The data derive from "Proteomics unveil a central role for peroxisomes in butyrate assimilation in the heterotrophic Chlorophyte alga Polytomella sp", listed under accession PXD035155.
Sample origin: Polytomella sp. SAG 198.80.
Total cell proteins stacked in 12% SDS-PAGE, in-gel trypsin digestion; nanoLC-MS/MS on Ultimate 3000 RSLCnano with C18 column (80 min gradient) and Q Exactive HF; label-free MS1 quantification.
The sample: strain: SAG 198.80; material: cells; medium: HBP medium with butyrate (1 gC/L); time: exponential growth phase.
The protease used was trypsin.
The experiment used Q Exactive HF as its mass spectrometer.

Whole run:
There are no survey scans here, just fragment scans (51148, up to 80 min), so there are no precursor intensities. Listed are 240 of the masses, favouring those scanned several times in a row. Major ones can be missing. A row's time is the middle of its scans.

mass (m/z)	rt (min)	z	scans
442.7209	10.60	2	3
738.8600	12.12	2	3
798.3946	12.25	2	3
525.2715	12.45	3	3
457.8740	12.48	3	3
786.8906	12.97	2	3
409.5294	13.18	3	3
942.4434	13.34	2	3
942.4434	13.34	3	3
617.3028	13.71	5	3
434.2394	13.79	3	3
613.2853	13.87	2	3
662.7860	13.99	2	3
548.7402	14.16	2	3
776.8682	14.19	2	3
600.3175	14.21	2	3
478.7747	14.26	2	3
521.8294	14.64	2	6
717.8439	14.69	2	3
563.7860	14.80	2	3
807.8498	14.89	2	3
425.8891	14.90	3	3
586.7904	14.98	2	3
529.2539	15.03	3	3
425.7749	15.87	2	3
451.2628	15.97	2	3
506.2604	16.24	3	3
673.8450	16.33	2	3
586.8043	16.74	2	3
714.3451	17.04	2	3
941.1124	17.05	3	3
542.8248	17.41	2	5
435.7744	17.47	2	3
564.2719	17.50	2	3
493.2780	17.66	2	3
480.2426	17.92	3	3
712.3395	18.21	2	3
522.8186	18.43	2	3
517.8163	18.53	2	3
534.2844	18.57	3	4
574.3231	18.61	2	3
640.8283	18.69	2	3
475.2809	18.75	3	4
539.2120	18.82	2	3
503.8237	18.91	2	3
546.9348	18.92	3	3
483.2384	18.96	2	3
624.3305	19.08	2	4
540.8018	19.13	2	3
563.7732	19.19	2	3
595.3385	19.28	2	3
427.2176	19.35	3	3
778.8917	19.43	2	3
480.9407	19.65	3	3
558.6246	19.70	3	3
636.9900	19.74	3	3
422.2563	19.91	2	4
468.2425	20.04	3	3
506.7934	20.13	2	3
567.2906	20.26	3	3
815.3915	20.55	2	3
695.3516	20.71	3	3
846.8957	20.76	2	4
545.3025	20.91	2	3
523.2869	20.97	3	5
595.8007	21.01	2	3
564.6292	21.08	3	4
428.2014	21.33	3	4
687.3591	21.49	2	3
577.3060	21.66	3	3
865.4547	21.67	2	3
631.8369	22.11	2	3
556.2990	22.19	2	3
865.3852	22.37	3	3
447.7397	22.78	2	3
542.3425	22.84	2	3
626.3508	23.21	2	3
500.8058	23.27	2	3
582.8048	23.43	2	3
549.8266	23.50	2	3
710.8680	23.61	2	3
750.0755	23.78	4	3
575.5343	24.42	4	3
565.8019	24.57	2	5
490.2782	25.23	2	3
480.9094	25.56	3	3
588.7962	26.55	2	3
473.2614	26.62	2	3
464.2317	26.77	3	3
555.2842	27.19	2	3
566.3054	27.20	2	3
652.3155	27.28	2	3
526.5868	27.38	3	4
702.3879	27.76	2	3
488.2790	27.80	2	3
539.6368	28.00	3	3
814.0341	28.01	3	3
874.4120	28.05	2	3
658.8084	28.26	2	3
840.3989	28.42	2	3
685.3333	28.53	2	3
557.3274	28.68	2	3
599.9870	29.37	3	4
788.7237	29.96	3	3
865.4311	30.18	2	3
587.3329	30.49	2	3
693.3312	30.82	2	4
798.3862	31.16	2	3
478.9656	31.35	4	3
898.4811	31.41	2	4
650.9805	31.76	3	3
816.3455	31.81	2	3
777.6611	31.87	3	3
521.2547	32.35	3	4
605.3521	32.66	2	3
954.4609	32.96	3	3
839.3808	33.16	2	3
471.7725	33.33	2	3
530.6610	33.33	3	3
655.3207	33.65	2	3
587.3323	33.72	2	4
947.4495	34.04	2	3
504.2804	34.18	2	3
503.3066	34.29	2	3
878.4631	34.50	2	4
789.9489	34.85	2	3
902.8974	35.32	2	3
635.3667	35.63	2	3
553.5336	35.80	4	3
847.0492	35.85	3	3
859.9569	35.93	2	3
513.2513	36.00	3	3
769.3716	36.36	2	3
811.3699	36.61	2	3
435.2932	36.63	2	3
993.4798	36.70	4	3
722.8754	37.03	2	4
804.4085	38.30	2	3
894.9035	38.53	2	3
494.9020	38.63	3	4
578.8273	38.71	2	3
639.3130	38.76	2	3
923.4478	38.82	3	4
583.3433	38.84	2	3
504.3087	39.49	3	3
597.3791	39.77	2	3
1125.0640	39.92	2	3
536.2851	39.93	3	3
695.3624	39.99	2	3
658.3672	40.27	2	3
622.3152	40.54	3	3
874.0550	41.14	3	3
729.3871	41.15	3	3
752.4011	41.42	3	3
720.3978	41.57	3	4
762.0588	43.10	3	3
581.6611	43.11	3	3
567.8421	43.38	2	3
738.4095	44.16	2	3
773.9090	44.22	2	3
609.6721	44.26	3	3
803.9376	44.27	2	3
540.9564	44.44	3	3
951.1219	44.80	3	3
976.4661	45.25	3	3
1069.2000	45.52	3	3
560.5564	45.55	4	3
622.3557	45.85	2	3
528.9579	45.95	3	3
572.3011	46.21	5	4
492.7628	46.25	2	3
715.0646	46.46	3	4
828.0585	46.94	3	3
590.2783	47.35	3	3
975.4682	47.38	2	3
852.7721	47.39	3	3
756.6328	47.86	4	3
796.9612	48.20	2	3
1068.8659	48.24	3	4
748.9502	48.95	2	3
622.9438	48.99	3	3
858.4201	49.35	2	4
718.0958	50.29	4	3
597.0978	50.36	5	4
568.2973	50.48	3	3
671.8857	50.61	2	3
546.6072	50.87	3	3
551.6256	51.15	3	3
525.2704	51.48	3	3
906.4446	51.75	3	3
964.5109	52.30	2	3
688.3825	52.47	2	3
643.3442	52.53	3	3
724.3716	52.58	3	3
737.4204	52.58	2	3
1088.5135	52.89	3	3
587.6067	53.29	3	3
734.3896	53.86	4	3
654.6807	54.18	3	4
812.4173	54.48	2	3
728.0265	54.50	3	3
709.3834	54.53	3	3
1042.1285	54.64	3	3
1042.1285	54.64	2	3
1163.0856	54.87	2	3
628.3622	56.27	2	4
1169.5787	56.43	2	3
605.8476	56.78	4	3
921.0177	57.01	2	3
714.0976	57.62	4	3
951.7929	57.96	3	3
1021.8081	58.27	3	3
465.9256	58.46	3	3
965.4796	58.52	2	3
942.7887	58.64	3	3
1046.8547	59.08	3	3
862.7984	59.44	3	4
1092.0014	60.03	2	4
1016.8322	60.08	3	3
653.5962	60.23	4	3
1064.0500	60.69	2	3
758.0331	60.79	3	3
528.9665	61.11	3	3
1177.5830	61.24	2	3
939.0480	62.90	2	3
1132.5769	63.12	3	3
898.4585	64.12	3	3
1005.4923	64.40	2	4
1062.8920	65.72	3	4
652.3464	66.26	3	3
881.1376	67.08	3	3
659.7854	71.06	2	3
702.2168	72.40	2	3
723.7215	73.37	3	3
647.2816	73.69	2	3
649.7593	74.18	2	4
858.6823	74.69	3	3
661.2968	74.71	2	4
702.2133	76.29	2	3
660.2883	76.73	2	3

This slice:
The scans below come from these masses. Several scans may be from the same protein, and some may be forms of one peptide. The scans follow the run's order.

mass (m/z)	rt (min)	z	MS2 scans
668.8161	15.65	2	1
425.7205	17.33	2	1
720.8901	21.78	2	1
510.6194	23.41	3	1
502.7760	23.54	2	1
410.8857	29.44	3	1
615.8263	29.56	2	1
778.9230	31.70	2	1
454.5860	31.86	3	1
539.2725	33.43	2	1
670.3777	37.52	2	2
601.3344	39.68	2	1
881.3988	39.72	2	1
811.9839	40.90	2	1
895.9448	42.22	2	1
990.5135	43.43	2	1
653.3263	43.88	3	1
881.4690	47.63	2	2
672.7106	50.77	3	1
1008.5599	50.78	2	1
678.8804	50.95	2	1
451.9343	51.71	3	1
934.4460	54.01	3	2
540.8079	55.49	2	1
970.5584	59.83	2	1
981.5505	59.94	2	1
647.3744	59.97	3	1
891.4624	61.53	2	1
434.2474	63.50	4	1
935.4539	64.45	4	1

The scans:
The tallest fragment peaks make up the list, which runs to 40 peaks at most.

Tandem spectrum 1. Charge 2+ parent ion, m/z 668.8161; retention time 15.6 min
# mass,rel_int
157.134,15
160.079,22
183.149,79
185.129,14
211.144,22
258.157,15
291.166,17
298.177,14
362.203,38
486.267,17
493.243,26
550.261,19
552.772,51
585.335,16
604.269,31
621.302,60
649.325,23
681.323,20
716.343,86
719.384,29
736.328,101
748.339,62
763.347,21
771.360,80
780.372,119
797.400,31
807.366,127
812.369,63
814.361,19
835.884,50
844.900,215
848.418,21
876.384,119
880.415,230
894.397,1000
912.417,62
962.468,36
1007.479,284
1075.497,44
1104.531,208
Ranking:
1. MTPISADQMAGSK (secure)
Assignments: 183.149 (internal PI-CO), 211.144 (internal PI), 291.166 (y3+), 298.177 (internal PIS), 362.203 (y4+), 493.243 (y5+), 552.772 (y11++), 604.269 (y6-NH3+), 621.302 (y6+), 736.328 (y7+), 807.366 (y8+), 876.384 (y9-H2O+), 894.397 (y9+), 1007.479 (y10+), 1104.531 (y11+)

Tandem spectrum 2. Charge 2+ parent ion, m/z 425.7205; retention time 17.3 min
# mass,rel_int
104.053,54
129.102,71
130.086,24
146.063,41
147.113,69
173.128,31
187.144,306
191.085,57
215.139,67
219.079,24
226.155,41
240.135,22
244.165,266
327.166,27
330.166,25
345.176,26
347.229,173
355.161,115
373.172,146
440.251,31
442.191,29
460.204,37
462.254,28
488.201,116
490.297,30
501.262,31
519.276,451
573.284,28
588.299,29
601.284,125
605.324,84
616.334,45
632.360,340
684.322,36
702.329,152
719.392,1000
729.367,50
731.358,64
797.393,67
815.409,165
Ranking:
1. MSIGDSLK (secure)
Assignments: 104.053 (imm M), 129.102 (y1-H2O+), 130.086 (y1-NH3+), 147.113 (y1+), 191.085 (a2+), 219.079 (b2+), 347.229 (y3+), 373.172 (internal SIGD), 462.254 (y4+), 501.262 (y5-H2O+), 519.276 (y5+), 632.360 (y6+), 719.392 (y7+)

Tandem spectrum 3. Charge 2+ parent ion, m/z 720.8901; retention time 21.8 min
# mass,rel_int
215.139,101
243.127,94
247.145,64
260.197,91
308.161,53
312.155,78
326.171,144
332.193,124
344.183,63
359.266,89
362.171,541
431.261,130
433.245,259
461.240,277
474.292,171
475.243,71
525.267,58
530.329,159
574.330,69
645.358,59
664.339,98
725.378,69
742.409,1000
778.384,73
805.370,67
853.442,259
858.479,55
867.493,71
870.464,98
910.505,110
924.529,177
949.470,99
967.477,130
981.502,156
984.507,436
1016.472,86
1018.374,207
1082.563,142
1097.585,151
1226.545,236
Ranking:
1. ELTLNQPDVVNAK (secure)
Assignments: 215.139 (a2+), 312.155 (internal PDV), 326.171 (b3-H2O+), 332.193 (y3+), 344.183 (b3+), 431.261 (y4+), 525.267 (internal PDVVN), 530.329 (y5+), 645.358 (y6+), 725.378 (y7-NH3+), 742.409 (y7+), 853.442 (y8-NH3+), 870.464 (y8+), 967.477 (y9-NH3+), 984.507 (y9+), 1097.585 (y10+)

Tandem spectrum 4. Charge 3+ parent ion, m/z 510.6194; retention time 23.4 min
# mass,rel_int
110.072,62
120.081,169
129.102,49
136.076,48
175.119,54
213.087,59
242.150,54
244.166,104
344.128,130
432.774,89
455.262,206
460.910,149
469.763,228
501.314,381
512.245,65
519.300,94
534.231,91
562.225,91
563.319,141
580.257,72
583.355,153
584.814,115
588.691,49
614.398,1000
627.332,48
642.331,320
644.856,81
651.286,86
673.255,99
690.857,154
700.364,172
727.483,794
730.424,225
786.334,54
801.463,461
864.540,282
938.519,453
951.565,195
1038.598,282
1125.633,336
Ranking:
1. LQYSSSHIIGVGIR (secure)
Assignments: 110.072 (imm H), 136.076 (imm Y), 175.119 (y1+), 242.150 (b2+), 432.774 (y8++), 501.314 (y5+), 563.319 (y11++), 614.398 (y6+), 644.856 (y12++), 700.364 (y13-NH3++), 727.483 (y7+), 786.334 (b7-NH3+), 864.540 (y8+), 951.565 (y9+), 1038.598 (y10+), 1125.633 (y11+)
Probably co-isolated: FPDMVHAFKPNPK, 3+, precursor 509.93. Ions: 244.166 (y2+), 455.262 (y4+), 583.355 (y5+), 730.424 (y6+), 801.463 (y7+), 938.519 (y8+)

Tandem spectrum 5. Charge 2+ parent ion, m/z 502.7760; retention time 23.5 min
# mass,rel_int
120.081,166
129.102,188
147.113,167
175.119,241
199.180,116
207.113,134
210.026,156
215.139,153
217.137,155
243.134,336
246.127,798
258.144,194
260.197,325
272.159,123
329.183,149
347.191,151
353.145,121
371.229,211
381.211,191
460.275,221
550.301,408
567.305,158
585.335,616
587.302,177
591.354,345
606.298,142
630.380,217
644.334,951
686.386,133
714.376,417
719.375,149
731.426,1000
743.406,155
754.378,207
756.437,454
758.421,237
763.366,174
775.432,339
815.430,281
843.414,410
Ranking:
1. C(cam)LTGLIEAK (secure)
Assignments: 129.102 (y1-H2O+), 147.113 (y1+), 246.127 (a2+), 272.159 (internal LTG), 329.183 (y3-H2O+), 347.191 (y3+), 460.275 (y4+), 630.380 (y6+), 731.426 (y7+)

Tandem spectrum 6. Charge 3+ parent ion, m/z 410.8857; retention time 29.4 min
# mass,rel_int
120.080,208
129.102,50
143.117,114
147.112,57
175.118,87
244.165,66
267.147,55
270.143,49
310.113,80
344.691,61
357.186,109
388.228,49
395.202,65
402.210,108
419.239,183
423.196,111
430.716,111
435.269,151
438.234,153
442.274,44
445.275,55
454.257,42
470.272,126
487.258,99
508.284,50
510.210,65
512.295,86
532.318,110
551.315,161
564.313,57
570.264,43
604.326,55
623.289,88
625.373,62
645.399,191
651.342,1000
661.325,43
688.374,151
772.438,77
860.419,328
Ranking:
1. SGLLGDHLFGSK (secure)
Assignments: 120.080 (imm F), 129.102 (y1-H2O+), 147.112 (y1+), 310.113 (internal GDH), 344.691 (y6++), 402.210 (y7++), 423.196 (internal LGDH), 430.716 (y8++), 438.234 (y4+), 487.258 (y9++), 551.315 (y5+), 688.374 (y6+), 860.419 (y8+)

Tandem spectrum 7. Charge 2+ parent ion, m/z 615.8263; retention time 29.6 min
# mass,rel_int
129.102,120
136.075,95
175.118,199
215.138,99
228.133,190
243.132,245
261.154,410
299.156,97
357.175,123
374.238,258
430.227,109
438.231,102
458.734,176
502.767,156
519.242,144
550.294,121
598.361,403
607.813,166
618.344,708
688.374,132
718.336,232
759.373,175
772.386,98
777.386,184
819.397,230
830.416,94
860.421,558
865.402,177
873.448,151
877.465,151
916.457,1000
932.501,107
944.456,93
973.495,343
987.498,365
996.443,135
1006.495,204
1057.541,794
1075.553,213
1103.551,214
The same neutral mass as scan 6, at another charge and at about the same time. The peaks in common include that scan's y4+, y6+ and y8+.
Ranking:
1. SGLLGDHLFGSK (probable)
Assignments: 129.102 (y1-H2O+), 438.231 (y4+), 688.374 (y6+), 860.421 (y8+), 973.495 (y9+)

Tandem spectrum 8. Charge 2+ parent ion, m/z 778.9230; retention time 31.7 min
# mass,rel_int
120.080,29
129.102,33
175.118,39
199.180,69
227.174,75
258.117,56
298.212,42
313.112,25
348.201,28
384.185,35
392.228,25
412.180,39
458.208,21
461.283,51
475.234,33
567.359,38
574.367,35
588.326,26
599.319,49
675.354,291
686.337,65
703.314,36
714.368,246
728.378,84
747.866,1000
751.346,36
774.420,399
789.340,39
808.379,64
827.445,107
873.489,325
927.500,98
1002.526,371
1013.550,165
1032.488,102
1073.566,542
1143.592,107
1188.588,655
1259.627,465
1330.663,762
Ranking:
1. LLAADAEVVSLYHR (secure)
Assignments: 175.118 (y1+), 199.180 (a2+), 227.174 (b2+), 298.212 (b3+), 458.208 (y3-NH3+), 475.234 (y3+), 588.326 (y4+), 675.354 (y5+), 774.420 (y6+), 873.489 (y7+), 1002.526 (y8+), 1073.566 (y9+), 1188.588 (y10+), 1259.627 (y11+), 1330.663 (y12+)

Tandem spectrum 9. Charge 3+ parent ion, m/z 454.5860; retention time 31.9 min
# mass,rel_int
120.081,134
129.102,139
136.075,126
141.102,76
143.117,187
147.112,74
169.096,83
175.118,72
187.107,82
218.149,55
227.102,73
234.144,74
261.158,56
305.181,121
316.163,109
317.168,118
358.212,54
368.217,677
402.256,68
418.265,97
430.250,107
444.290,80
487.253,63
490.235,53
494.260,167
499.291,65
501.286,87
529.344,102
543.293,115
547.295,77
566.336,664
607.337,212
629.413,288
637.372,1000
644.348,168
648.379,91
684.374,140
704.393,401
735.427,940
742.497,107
Ranking:
1. PEVGKFPLFEAK (secure)
Assignments: 120.081 (imm F), 129.102 (y1-H2O+), 147.112 (y1+), 218.149 (y2+), 227.102 (b2+), 494.260 (y4+), 607.337 (y5+), 704.393 (y6+)

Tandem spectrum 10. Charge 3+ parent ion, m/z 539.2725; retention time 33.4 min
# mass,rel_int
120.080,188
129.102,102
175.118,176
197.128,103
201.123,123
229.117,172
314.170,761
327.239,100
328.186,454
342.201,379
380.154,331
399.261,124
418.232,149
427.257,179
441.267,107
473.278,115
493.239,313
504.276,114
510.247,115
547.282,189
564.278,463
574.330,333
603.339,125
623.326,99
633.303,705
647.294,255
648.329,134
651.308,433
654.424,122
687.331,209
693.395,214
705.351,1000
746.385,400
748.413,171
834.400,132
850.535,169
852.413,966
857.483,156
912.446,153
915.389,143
Ranking:
1. (ac)-AEHLASIFGTEKDR (secure)
Assignments: 120.080 (imm F), 175.118 (y1+), 201.123 (internal SI), 380.154 (b3+), 493.239 (b4+), 547.282 (y4+), 564.278 (b5+), 633.303 (b6-H2O+), 648.329 (y5+), 651.308 (b6+), 705.351 (y6+), 746.385 (b7-H2O+), 834.400 (y7-H2O+), 852.413 (y7+)

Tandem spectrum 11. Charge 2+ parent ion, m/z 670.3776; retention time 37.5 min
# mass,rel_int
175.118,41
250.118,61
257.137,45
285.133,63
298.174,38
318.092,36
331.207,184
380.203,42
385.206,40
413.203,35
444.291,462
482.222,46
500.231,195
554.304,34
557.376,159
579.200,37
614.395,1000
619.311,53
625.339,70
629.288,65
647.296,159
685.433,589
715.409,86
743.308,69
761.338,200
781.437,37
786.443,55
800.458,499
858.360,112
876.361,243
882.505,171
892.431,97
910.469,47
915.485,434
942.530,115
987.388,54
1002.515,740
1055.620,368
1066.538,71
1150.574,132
Ranking:
1. HFLGVAPLTWAK (probable)
Assignments: 257.137 (a2+), 285.133 (b2+), 380.203 (b3-H2O+), 554.304 (b5+), 625.339 (b6+), 715.409 (y6+), 786.443 (y7+), 942.530 (y9+), 1055.620 (y10+)

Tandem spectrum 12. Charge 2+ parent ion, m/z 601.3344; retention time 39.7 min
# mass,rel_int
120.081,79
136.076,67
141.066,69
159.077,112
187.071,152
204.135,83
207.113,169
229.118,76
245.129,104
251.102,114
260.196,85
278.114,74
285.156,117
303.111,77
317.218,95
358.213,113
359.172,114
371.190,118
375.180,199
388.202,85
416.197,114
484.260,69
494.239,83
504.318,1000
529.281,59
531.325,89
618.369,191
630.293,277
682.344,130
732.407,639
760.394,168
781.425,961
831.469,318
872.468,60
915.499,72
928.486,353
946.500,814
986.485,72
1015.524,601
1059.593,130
Ranking:
1. AAIDVMGNLIGK (secure)
Assignments: 204.135 (y2+), 285.156 (internal GNL), 303.111 (internal MGN), 317.218 (y3+), 371.190 (b4+), 416.197 (internal MGNL), 732.407 (y7+), 831.469 (y8+), 928.486 (y9-H2O+), 946.500 (y9+), 1059.593 (y10+)

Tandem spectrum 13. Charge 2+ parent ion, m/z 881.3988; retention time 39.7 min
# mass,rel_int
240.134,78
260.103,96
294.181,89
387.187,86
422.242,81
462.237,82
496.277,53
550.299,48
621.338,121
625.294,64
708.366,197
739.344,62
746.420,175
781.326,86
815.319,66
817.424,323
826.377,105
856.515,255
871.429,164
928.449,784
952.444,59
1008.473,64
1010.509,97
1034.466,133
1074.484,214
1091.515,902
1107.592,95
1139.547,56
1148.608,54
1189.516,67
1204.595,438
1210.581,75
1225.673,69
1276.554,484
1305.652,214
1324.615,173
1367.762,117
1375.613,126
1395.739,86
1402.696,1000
Ranking:
1. GSLEVSDFTSNYWEK (secure)
Assignments: 240.134 (b3-H2O+), 387.187 (b4+), 462.237 (y3+), 625.294 (y4+), 739.344 (y5+), 826.377 (y6+), 1074.484 (y8+), 1189.516 (y9+), 1276.554 (y10+), 1375.613 (y11+)

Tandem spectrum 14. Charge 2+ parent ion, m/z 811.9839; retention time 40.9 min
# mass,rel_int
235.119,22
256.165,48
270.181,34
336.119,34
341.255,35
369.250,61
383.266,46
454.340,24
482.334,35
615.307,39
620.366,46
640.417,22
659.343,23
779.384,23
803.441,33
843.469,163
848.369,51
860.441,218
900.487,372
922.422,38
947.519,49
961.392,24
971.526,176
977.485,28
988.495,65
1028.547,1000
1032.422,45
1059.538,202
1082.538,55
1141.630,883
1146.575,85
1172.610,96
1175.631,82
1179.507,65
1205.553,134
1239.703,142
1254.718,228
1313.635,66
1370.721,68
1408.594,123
Ranking:
1. VGVLIIGAGPTGLGAATR (probable)
Assignments: 256.165 (b3+), 270.181 (internal GVL), 341.255 (a4+), 369.250 (b4+), 383.266 (internal GVLI), 454.340 (a5+), 482.334 (b5+), 843.469 (y9+), 900.487 (y10+), 971.526 (y11+), 1028.547 (y12+), 1141.630 (y13+), 1254.718 (y14+)

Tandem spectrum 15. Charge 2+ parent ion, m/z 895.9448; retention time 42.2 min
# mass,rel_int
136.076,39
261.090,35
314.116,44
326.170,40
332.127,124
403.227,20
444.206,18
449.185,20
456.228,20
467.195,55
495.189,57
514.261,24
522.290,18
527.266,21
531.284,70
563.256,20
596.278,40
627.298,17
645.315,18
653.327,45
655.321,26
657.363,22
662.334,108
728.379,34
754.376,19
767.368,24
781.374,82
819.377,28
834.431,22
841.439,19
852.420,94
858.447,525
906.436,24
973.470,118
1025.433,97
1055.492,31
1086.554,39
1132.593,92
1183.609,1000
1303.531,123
Ranking:
1. EMAYIPLDPVMQAQGK (secure)
Assignments: 136.076 (imm Y), 261.090 (b2+), 314.116 (b3-H2O+), 326.170 (internal PLD), 332.127 (b3+), 403.227 (y4+), 456.228 (internal PVMQ), 467.195 (a4+), 495.189 (b4+), 514.261 (y5-NH3+), 522.290 (internal PLDPV), 527.266 (internal PVMQA), 531.284 (y5+), 653.327 (internal PLDPVM), 655.321 (internal PVMQAQ), 662.334 (y6+), 858.447 (y8+), 973.470 (y9+), 1086.554 (y10+), 1183.609 (y11+)

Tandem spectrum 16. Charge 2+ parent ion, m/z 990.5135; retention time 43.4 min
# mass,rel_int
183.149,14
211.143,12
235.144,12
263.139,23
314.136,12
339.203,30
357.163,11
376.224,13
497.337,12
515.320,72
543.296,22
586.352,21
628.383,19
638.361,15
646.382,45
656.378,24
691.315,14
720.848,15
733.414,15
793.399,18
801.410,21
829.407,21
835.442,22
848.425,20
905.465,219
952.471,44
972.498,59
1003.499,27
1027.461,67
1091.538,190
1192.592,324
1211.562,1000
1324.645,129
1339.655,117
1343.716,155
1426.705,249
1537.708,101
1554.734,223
Ranking:
1. VYLTC(cam)PVEGEVFAPALSK (probable)
Assignments: 235.144 (a2+), 263.139 (b2+), 376.224 (b3+), 515.320 (y5+), 586.352 (y6+), 733.414 (y7+), 1343.716 (y13+)

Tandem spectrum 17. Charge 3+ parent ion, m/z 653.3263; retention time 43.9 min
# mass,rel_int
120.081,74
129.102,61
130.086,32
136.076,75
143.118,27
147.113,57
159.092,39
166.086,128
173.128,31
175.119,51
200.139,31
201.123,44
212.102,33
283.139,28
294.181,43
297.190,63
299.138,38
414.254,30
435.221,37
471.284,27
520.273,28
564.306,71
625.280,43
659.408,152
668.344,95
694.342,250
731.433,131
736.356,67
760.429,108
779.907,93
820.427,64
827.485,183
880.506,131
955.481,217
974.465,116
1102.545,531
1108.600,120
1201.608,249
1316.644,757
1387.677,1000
Ranking:
1. VM(ox)GPGIADVFMRPYNFK (secure)
Assignments: 120.081 (imm F), 129.102 (y1-H2O+), 130.086 (y1-NH3+), 136.076 (imm Y), 147.113 (y1+), 212.102 (internal GPG), 294.181 (y2+), 668.344 (y5+), 694.342 (b13++), 955.481 (y7+), 1102.545 (y8+), 1201.608 (y9+), 1316.644 (y10+), 1387.677 (b13+)

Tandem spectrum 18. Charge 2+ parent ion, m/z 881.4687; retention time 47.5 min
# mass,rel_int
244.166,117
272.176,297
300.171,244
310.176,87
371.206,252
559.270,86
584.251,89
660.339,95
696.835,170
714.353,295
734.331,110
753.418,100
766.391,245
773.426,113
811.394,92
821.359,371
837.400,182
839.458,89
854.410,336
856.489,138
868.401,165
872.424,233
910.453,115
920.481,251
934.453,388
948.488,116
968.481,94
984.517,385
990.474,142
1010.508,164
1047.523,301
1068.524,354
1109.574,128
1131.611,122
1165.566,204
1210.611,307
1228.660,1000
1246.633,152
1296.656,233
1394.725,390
Ranking:
1. WIAYPFQNNISALPK (probable)
Assignments: 244.166 (y2+), 272.176 (a2+), 300.171 (b2+), 371.206 (b3+), 714.353 (internal PFQNNI), 839.458 (y8-NH3+), 856.489 (y8+), 1131.611 (y10+), 1228.660 (y11+)

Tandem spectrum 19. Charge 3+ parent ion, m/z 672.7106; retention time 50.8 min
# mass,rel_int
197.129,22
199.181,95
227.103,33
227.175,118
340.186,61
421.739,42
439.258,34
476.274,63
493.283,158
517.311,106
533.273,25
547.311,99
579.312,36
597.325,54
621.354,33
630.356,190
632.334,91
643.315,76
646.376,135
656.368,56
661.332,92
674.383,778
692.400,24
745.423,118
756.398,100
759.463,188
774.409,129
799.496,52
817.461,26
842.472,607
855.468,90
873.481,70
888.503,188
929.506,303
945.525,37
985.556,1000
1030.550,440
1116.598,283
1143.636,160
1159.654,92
Ranking:
1. QIQYGALVLTSPLDQTLR (secure)
Assignments: 421.739 (y7++), 517.311 (y4+), 533.273 (b4+), 632.334 (y5+), 643.315 (b6-H2O+), 661.332 (b6+), 745.423 (y6+), 756.398 (b7-H2O+), 774.409 (b7+), 842.472 (y7+), 855.468 (b8-H2O+), 873.481 (b8+), 929.506 (y8+), 1030.550 (y9+), 1143.636 (y10+)
Probably co-isolated: LLMPELVASIEK, 2+, precursor 671.89. Ions: 227.175 (b2+), 476.274 (y4+), 547.311 (y5+), 646.376 (y6+), 759.463 (y7+), 888.503 (y8+), 985.556 (y9+), 1116.598 (y10+)

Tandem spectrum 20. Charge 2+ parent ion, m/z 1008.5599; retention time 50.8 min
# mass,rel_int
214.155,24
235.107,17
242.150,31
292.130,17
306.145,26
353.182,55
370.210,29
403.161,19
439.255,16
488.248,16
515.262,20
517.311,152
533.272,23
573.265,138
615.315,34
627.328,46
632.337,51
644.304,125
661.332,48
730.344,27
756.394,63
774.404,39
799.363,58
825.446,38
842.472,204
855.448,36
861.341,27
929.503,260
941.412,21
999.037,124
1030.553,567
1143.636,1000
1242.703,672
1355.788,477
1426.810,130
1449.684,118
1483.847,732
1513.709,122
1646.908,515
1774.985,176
Same neutral mass as scan 19, in a different charge state and at about the same time. Shared peaks include scan 19's b4+, b6+, y4+, y5+, y7+, y8+, y9+ and y10+.
Ranking:
1. QIQYGALVLTSPLDQTLR (secure)
Assignments: 214.155 (a2+), 242.150 (b2+), 292.130 (internal QY), 353.182 (b3-NH3+), 370.210 (b3+), 515.262 (b4-H2O+), 517.311 (y4+), 533.272 (b4+), 573.265 (b5-NH3+), 615.315 (y5-NH3+), 632.337 (y5+), 644.304 (b6-NH3+), 661.332 (b6+), 825.446 (y7-NH3+), 842.472 (y7+), 929.503 (y8+), 1030.553 (y9+), 1143.636 (y10+), 1242.703 (y11+), 1355.788 (y12+), 1483.847 (y14+), 1646.908 (y15+)

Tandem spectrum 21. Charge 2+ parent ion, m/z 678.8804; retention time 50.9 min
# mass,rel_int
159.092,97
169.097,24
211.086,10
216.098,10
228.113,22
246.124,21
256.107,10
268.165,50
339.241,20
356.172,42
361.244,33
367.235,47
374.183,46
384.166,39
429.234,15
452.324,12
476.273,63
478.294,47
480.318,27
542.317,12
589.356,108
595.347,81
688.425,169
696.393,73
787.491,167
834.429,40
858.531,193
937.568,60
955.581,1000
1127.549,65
Ranking:
1. AGSWPAVVLDTLK (secure)
Assignments: 159.092 (imm W), 169.097 (internal PA), 216.098 (b3+), 268.165 (internal PAV), 361.244 (y3+), 367.235 (internal PAVV), 384.166 (b4-H2O+), 429.234 (internal VLDT), 476.273 (y4+), 478.294 (y9++), 480.318 (internal PAVVL), 589.356 (y5+), 595.347 (internal PAVVLD), 688.425 (y6+), 787.491 (y7+), 858.531 (y8+), 937.568 (y9-H2O+), 955.581 (y9+)

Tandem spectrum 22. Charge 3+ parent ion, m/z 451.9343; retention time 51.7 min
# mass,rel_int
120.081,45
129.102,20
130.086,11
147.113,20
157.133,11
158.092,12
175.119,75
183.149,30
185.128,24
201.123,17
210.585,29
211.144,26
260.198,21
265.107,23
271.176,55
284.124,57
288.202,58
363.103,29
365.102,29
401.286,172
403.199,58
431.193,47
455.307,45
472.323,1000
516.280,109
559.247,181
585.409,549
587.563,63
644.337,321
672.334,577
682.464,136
Ranking:
1. LPEGFAGPIALLR (secure)
Assignments: 120.081 (imm F), 157.133 (internal IA-CO), 158.092 (y1-NH3+), 175.119 (y1+), 183.149 (a2+), 185.128 (internal IA), 211.144 (b2+), 271.176 (y2-NH3+), 284.124 (internal PEG), 288.202 (y2+), 401.286 (y3+), 431.193 (internal PEGF), 472.323 (y4+), 559.247 (internal PEGFAG), 585.409 (y5+), 644.337 (a7+), 672.334 (b7+), 682.464 (y6+)

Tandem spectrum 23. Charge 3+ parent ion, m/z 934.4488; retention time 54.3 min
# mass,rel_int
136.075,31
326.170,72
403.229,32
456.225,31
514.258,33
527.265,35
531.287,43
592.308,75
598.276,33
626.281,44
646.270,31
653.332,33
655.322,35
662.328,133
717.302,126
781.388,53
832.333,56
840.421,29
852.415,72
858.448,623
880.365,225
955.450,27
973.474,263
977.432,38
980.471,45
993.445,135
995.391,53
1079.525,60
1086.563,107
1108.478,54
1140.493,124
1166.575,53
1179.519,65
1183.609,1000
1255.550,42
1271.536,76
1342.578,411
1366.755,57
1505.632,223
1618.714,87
Against scan 15, this peptide measures about 1010.45 Da heavier. Recurring here: scan 15's y4+, y5+, y6+, y8+, y9+, y10+ and y11+. Moved by the same mass: scan 15's b2+ to 1271.536 (b10+ here), b3+ to 1342.578 (b11+ here), b4+ to 1505.632 (b12+ here).
Ranking:
1. YSLFDPC(cam)KEMAYIPLDPVMQAQGK (secure)
Assignments: 136.075 (imm Y), 326.170 (internal PLD), 403.229 (y4+), 456.225 (internal PVMQ), 514.258 (y5-NH3+), 527.265 (internal PVMQA), 531.287 (y5+), 592.308 (y11++), 626.281 (b5+), 646.270 (internal PC(cam)KEM), 653.332 (internal PLDPVM), 655.322 (internal PVMQAQ), 662.328 (y6+), 717.302 (internal PC(cam)KEMA), 858.448 (y8+), 973.474 (y9+), 993.445 (b8-H2O+), 1079.525 (y19-H2O++), 1086.563 (y10+), 1140.493 (b9+), 1166.575 (y11-NH3+), 1183.609 (y11+), 1271.536 (b10+), 1342.578 (b11+), 1505.632 (b12+), 1618.714 (b13+)

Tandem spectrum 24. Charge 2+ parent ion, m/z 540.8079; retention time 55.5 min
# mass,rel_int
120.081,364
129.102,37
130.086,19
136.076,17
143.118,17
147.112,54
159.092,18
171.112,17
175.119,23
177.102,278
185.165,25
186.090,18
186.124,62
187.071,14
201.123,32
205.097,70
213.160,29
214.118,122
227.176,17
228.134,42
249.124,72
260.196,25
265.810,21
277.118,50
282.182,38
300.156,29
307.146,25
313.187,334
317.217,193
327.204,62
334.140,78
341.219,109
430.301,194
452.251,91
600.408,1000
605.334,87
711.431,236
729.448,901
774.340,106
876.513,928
Ranking:
1. GFFEGLLGLK (secure)
Assignments: 120.081 (imm F), 129.102 (y1-H2O+), 130.086 (y1-NH3+), 143.118 (internal GL-CO), 147.112 (y1+), 171.112 (internal GL), 177.102 (a2+), 187.071 (internal EG), 205.097 (b2+), 227.176 (internal LL), 249.124 (internal FE-CO), 260.196 (y2+), 277.118 (internal FE), 300.156 (internal EGL), 317.217 (y3+), 334.140 (internal FEG), 341.219 (internal GLLG), 430.301 (y4+), 600.408 (y6+), 729.448 (y7+), 876.513 (y8+)

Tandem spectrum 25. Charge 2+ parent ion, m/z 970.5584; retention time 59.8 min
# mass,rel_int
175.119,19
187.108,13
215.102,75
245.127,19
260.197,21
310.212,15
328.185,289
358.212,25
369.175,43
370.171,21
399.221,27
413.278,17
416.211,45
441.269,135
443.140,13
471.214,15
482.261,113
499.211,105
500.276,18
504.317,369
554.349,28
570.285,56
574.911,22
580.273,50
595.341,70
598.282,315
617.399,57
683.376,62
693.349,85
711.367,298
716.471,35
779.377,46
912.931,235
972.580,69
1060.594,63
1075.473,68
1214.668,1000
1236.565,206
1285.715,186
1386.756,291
Ranking:
1. DVLIITAPGSGAEVIPFLK (secure)
Assignments: 187.108 (a2+), 215.102 (b2+), 245.127 (internal PF), 260.197 (y2+), 310.212 (internal VIP), 328.185 (b3+), 358.212 (internal IPF), 370.171 (internal PGSGA), 441.269 (b4+), 499.211 (internal PGSGAE), 504.317 (y4+), 554.349 (b5+), 617.399 (y5+), 716.471 (y6+), 1060.594 (y10+), 1214.668 (y12+), 1285.715 (y13+), 1386.756 (y14+)

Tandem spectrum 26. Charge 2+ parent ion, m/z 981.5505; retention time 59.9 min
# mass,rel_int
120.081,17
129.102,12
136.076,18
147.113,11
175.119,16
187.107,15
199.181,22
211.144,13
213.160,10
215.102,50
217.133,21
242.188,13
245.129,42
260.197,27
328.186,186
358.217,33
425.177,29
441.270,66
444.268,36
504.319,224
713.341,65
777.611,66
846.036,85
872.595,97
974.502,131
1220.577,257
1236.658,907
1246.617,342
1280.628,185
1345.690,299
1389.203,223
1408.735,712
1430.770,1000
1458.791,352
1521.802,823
Relative to scan 25, this peptide measures about 21.98 Da heavier. Shared peaks include that scan's b2+, b3+, b4+, y2+ and y4+. Shifted by that mass: scan 25's y12+ to 1236.658, y14+ to 1408.735.
Ranking:
1. DVLIITAPGSGAEVIPFLK with a sodium ion in place of a proton (+21.982 Da) (unlocalised) (probable)
Assignments: 120.081 (imm F), 129.102 (y1-H2O+), 147.113 (y1+), 187.107 (a2+), 211.144 (internal IP), 213.160 (internal VL), 215.102 (b2+), 217.133 (internal PF-CO), 242.188 (y2-H2O+), 245.129 (internal PF), 260.197 (y2+), 328.186 (b3+), 441.270 (b4+), 504.319 (y4+), 1236.658 (y12+), 1246.617 (b13+), 1345.690 (b14+), 1408.735 (y14+), 1458.791 (b15+), 1521.802 (y15+)

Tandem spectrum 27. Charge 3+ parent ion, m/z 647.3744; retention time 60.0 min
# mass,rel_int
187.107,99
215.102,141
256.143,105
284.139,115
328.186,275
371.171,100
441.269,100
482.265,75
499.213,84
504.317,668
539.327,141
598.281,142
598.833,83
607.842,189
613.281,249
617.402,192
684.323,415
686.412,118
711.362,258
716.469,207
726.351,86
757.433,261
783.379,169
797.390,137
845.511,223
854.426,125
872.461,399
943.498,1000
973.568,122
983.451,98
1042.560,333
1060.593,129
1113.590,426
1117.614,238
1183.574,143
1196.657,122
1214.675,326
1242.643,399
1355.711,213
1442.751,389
Same neutral mass as scan 25, in a different charge state and at about the same time. Shared peaks include that scan's b2+, b3+, b4+, y4+, y5+, y6+, y10+ and y12+.
Ranking:
1. DVLIITAPGSGAEVIPFLK (secure)
Assignments: 187.107 (a2+), 215.102 (b2+), 328.186 (b3+), 441.269 (b4+), 499.213 (internal PGSGAE), 504.317 (y4+), 598.833 (y12-H2O++), 607.842 (y12++), 617.402 (y5+), 716.469 (y6+), 845.511 (y7+), 973.568 (y9+), 1060.593 (y10+), 1117.614 (y11+), 1196.657 (y12-H2O+), 1214.675 (y12+)
Probably co-isolated: VNPWSIEAVADAFHAAIK, 3+, precursor 647.01. Ions: 539.327 (y5+), 757.433 (y7+), 872.461 (y8+), 943.498 (y9+), 1042.560 (y10+), 1242.643 (y12+), 1442.751 (y14+)

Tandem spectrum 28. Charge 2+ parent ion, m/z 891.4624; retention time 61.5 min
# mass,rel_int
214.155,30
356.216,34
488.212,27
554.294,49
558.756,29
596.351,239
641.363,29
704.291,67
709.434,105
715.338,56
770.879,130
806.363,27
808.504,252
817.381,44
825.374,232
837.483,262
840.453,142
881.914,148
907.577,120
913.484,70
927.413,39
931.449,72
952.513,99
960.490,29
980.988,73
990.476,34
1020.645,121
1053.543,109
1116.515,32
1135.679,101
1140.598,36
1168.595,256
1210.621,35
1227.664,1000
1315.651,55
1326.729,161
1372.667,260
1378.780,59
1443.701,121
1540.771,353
Ranking:
1. QLPAGFDTDPVSFLFK (secure)
Assignments: 214.155 (a2+), 488.212 (internal PAGFD), 641.363 (y5+), 770.879 (y14++), 837.483 (y7+), 927.413 (b9-H2O+), 952.513 (y8+), 1053.543 (y9+), 1168.595 (y10+), 1315.651 (y11+), 1372.667 (y12+), 1443.701 (y13+), 1540.771 (y14+)

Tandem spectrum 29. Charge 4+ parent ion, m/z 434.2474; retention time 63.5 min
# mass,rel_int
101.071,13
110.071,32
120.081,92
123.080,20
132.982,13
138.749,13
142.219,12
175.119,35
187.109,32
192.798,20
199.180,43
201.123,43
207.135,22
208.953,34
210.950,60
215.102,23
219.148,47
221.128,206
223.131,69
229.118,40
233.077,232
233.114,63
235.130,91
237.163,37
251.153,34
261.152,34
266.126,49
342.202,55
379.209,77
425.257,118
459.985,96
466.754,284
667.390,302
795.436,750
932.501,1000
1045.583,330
Ranking:
1. TFVDLIIHQIEHLR (probable)
Assignments: 101.071 (imm Q), 110.071 (imm H), 120.081 (imm F), 175.119 (y1+), 201.123 (internal DL-CO), 215.102 (internal VD), 221.128 (a2+), 223.131 (y5+++), 229.118 (internal DL), 266.126 (internal HQ), 342.202 (internal DLI), 379.209 (internal IHQ), 425.257 (y3+), 466.754 (y7++), 667.390 (y5+), 795.436 (y6+), 932.501 (y7+), 1045.583 (y8+)

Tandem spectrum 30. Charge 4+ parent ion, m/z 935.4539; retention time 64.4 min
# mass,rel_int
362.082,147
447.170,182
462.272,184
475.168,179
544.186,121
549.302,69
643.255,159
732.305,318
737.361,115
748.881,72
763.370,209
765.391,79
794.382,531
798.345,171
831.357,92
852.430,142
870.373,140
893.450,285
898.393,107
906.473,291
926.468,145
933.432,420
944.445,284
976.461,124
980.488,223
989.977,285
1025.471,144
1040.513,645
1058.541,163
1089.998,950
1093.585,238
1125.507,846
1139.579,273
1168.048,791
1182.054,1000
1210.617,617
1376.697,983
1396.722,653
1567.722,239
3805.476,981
Ranking:
1. REEYGYPTPSLDRDDALAEALPWLQSFGIWSR (probable)
Assignments: 765.391 (y6+), 798.345 (b6+), 852.430 (y7+), 933.432 (b16++), 980.488 (y8+), 989.977 (b17++), 1025.471 (b18++), 1089.998 (b19++), 1093.585 (y9+), 1125.507 (b20++), 1182.054 (b21++), 1376.697 (y11+)

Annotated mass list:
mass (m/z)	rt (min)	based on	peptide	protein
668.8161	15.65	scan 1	MTPISADQMAGSK	ADP,ATP carrier protein (A0A7S0UWW6)
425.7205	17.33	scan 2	MSIGDSLK	ADP,ATP carrier protein (A0A7S0UWW6)
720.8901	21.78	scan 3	ELTLNQPDVVNAK	Amine oxidase domain-containing protein (A0A7S0UXR5)
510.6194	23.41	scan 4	LQYSSSHIIGVGIR	Amine oxidase domain-containing protein (A0A7S0UXR5)
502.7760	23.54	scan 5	C(cam)LTGLIEAK	Amine oxidase domain-containing protein (A0A7S0UXR5)
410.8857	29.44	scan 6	SGLLGDHLFGSK	Bifunctional lysine-specific demethylase and histidyl-hydroxylase (A0A7S0V8B5)
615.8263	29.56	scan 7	SGLLGDHLFGSK	Bifunctional lysine-specific demethylase and histidyl-hydroxylase (A0A7S0V8B5)
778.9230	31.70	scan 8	LLAADAEVVSLYHR	Amine oxidase domain-containing protein (A0A7S0UXR5)
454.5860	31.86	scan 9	PEVGKFPLFEAK	UTP--glucose-1-phosphate uridylyltransferase (A0A7S0UYF8)
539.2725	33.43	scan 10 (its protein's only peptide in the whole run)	(ac)-AEHLASIFGTEKDR	Uncharacterized protein (A0A7S0VKC5) (rests on one peptide)
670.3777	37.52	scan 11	HFLGVAPLTWAK	ADP,ATP carrier protein (A0A7S0UWW6)
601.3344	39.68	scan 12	AAIDVMGNLIGK	ADP,ATP carrier protein (A0A7S0UWW6)
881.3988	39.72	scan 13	GSLEVSDFTSNYWEK	Bifunctional lysine-specific demethylase and histidyl-hydroxylase (A0A7S0V8B5)
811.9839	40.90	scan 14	VGVLIIGAGPTGLGAATR	Amine oxidase domain-containing protein (A0A7S0UXR5)
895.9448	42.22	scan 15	EMAYIPLDPVMQAQGK	ADP,ATP carrier protein (A0A7S0UWW6)
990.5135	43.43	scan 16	VYLTC(cam)PVEGEVFAPALSK	Bifunctional lysine-specific demethylase and histidyl-hydroxylase (A0A7S0V8B5)
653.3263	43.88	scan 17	VM(ox)GPGIADVFMRPYNFK	Amine oxidase domain-containing protein (A0A7S0UXR5)
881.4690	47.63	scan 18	WIAYPFQNNISALPK	Amine oxidase domain-containing protein (A0A7S0UXR5)
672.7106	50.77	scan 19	QIQYGALVLTSPLDQTLR	Amine oxidase domain-containing protein (A0A7S0UXR5)
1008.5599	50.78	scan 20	QIQYGALVLTSPLDQTLR	Amine oxidase domain-containing protein (A0A7S0UXR5)
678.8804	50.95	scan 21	AGSWPAVVLDTLK	Amine oxidase domain-containing protein (A0A7S0UXR5)
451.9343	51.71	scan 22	LPEGFAGPIALLR	ADP,ATP carrier protein (A0A7S0UWW6)
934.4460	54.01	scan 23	YSLFDPC(cam)KEMAYIPLDPVMQAQGK	ADP,ATP carrier protein (A0A7S0UWW6)
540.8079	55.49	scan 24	GFFEGLLGLK	Bifunctional lysine-specific demethylase and histidyl-hydroxylase (A0A7S0V8B5)
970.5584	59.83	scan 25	DVLIITAPGSGAEVIPFLK	ADP,ATP carrier protein (A0A7S0UWW6)
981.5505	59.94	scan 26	DVLIITAPGSGAEVIPFLK, carrying a sodium ion in place of a proton (+21.982 Da) at an undetermined site	ADP,ATP carrier protein (A0A7S0UWW6)
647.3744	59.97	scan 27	DVLIITAPGSGAEVIPFLK	ADP,ATP carrier protein (A0A7S0UWW6)
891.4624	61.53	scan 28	QLPAGFDTDPVSFLFK	Bifunctional lysine-specific demethylase and histidyl-hydroxylase (A0A7S0V8B5)
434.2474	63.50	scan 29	TFVDLIIHQIEHLR	UTP--glucose-1-phosphate uridylyltransferase (A0A7S0UYF8)
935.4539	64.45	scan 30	REEYGYPTPSLDRDDALAEALPWLQSFGIWSR	Amine oxidase domain-containing protein (A0A7S0UXR5)

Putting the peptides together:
- Scans 1, 2, 11, 12, 15, 22, 23, 25, 26 and 27: 8 peptides of ADP,ATP carrier protein (PPAR00522_LOCUS7774, A0A7S0UWW6, Polytomella parva). These scans cover residues 84-95, 118-136, 201-213, 321-333, 342-349 and 482-517 of its 593 residues.
- Scans 3, 4, 5, 8, 14, 17, 18, 19, 20, 21 and 30: 10 peptides of Amine oxidase domain-containing protein (PPAR00522_LOCUS11308, A0A7S0UXR5, Polytomella parva). These scans cover residues 4-21, 98-112, 118-126, 146-162, 254-271, 282-295, 383-395, 402-447 and 480-492 of its 508 residues.
- Scans 6, 7, 13, 16, 24 and 28: 5 peptides of Bifunctional lysine-specific demethylase and histidyl-hydroxylase (PPAR00522_LOCUS12460, A0A7S0V8B5, Polytomella parva). These scans cover residues 24-54, 67-76, 259-276 and 350-361 of its 560 residues.
- Scans 9 and 29: 2 peptides of UTP--glucose-1-phosphate uridylyltransferase (PPAR00522_LOCUS8569, A0A7S0UYF8, Polytomella parva). These scans cover residues 2-13 and 103-116 of its 514 residues.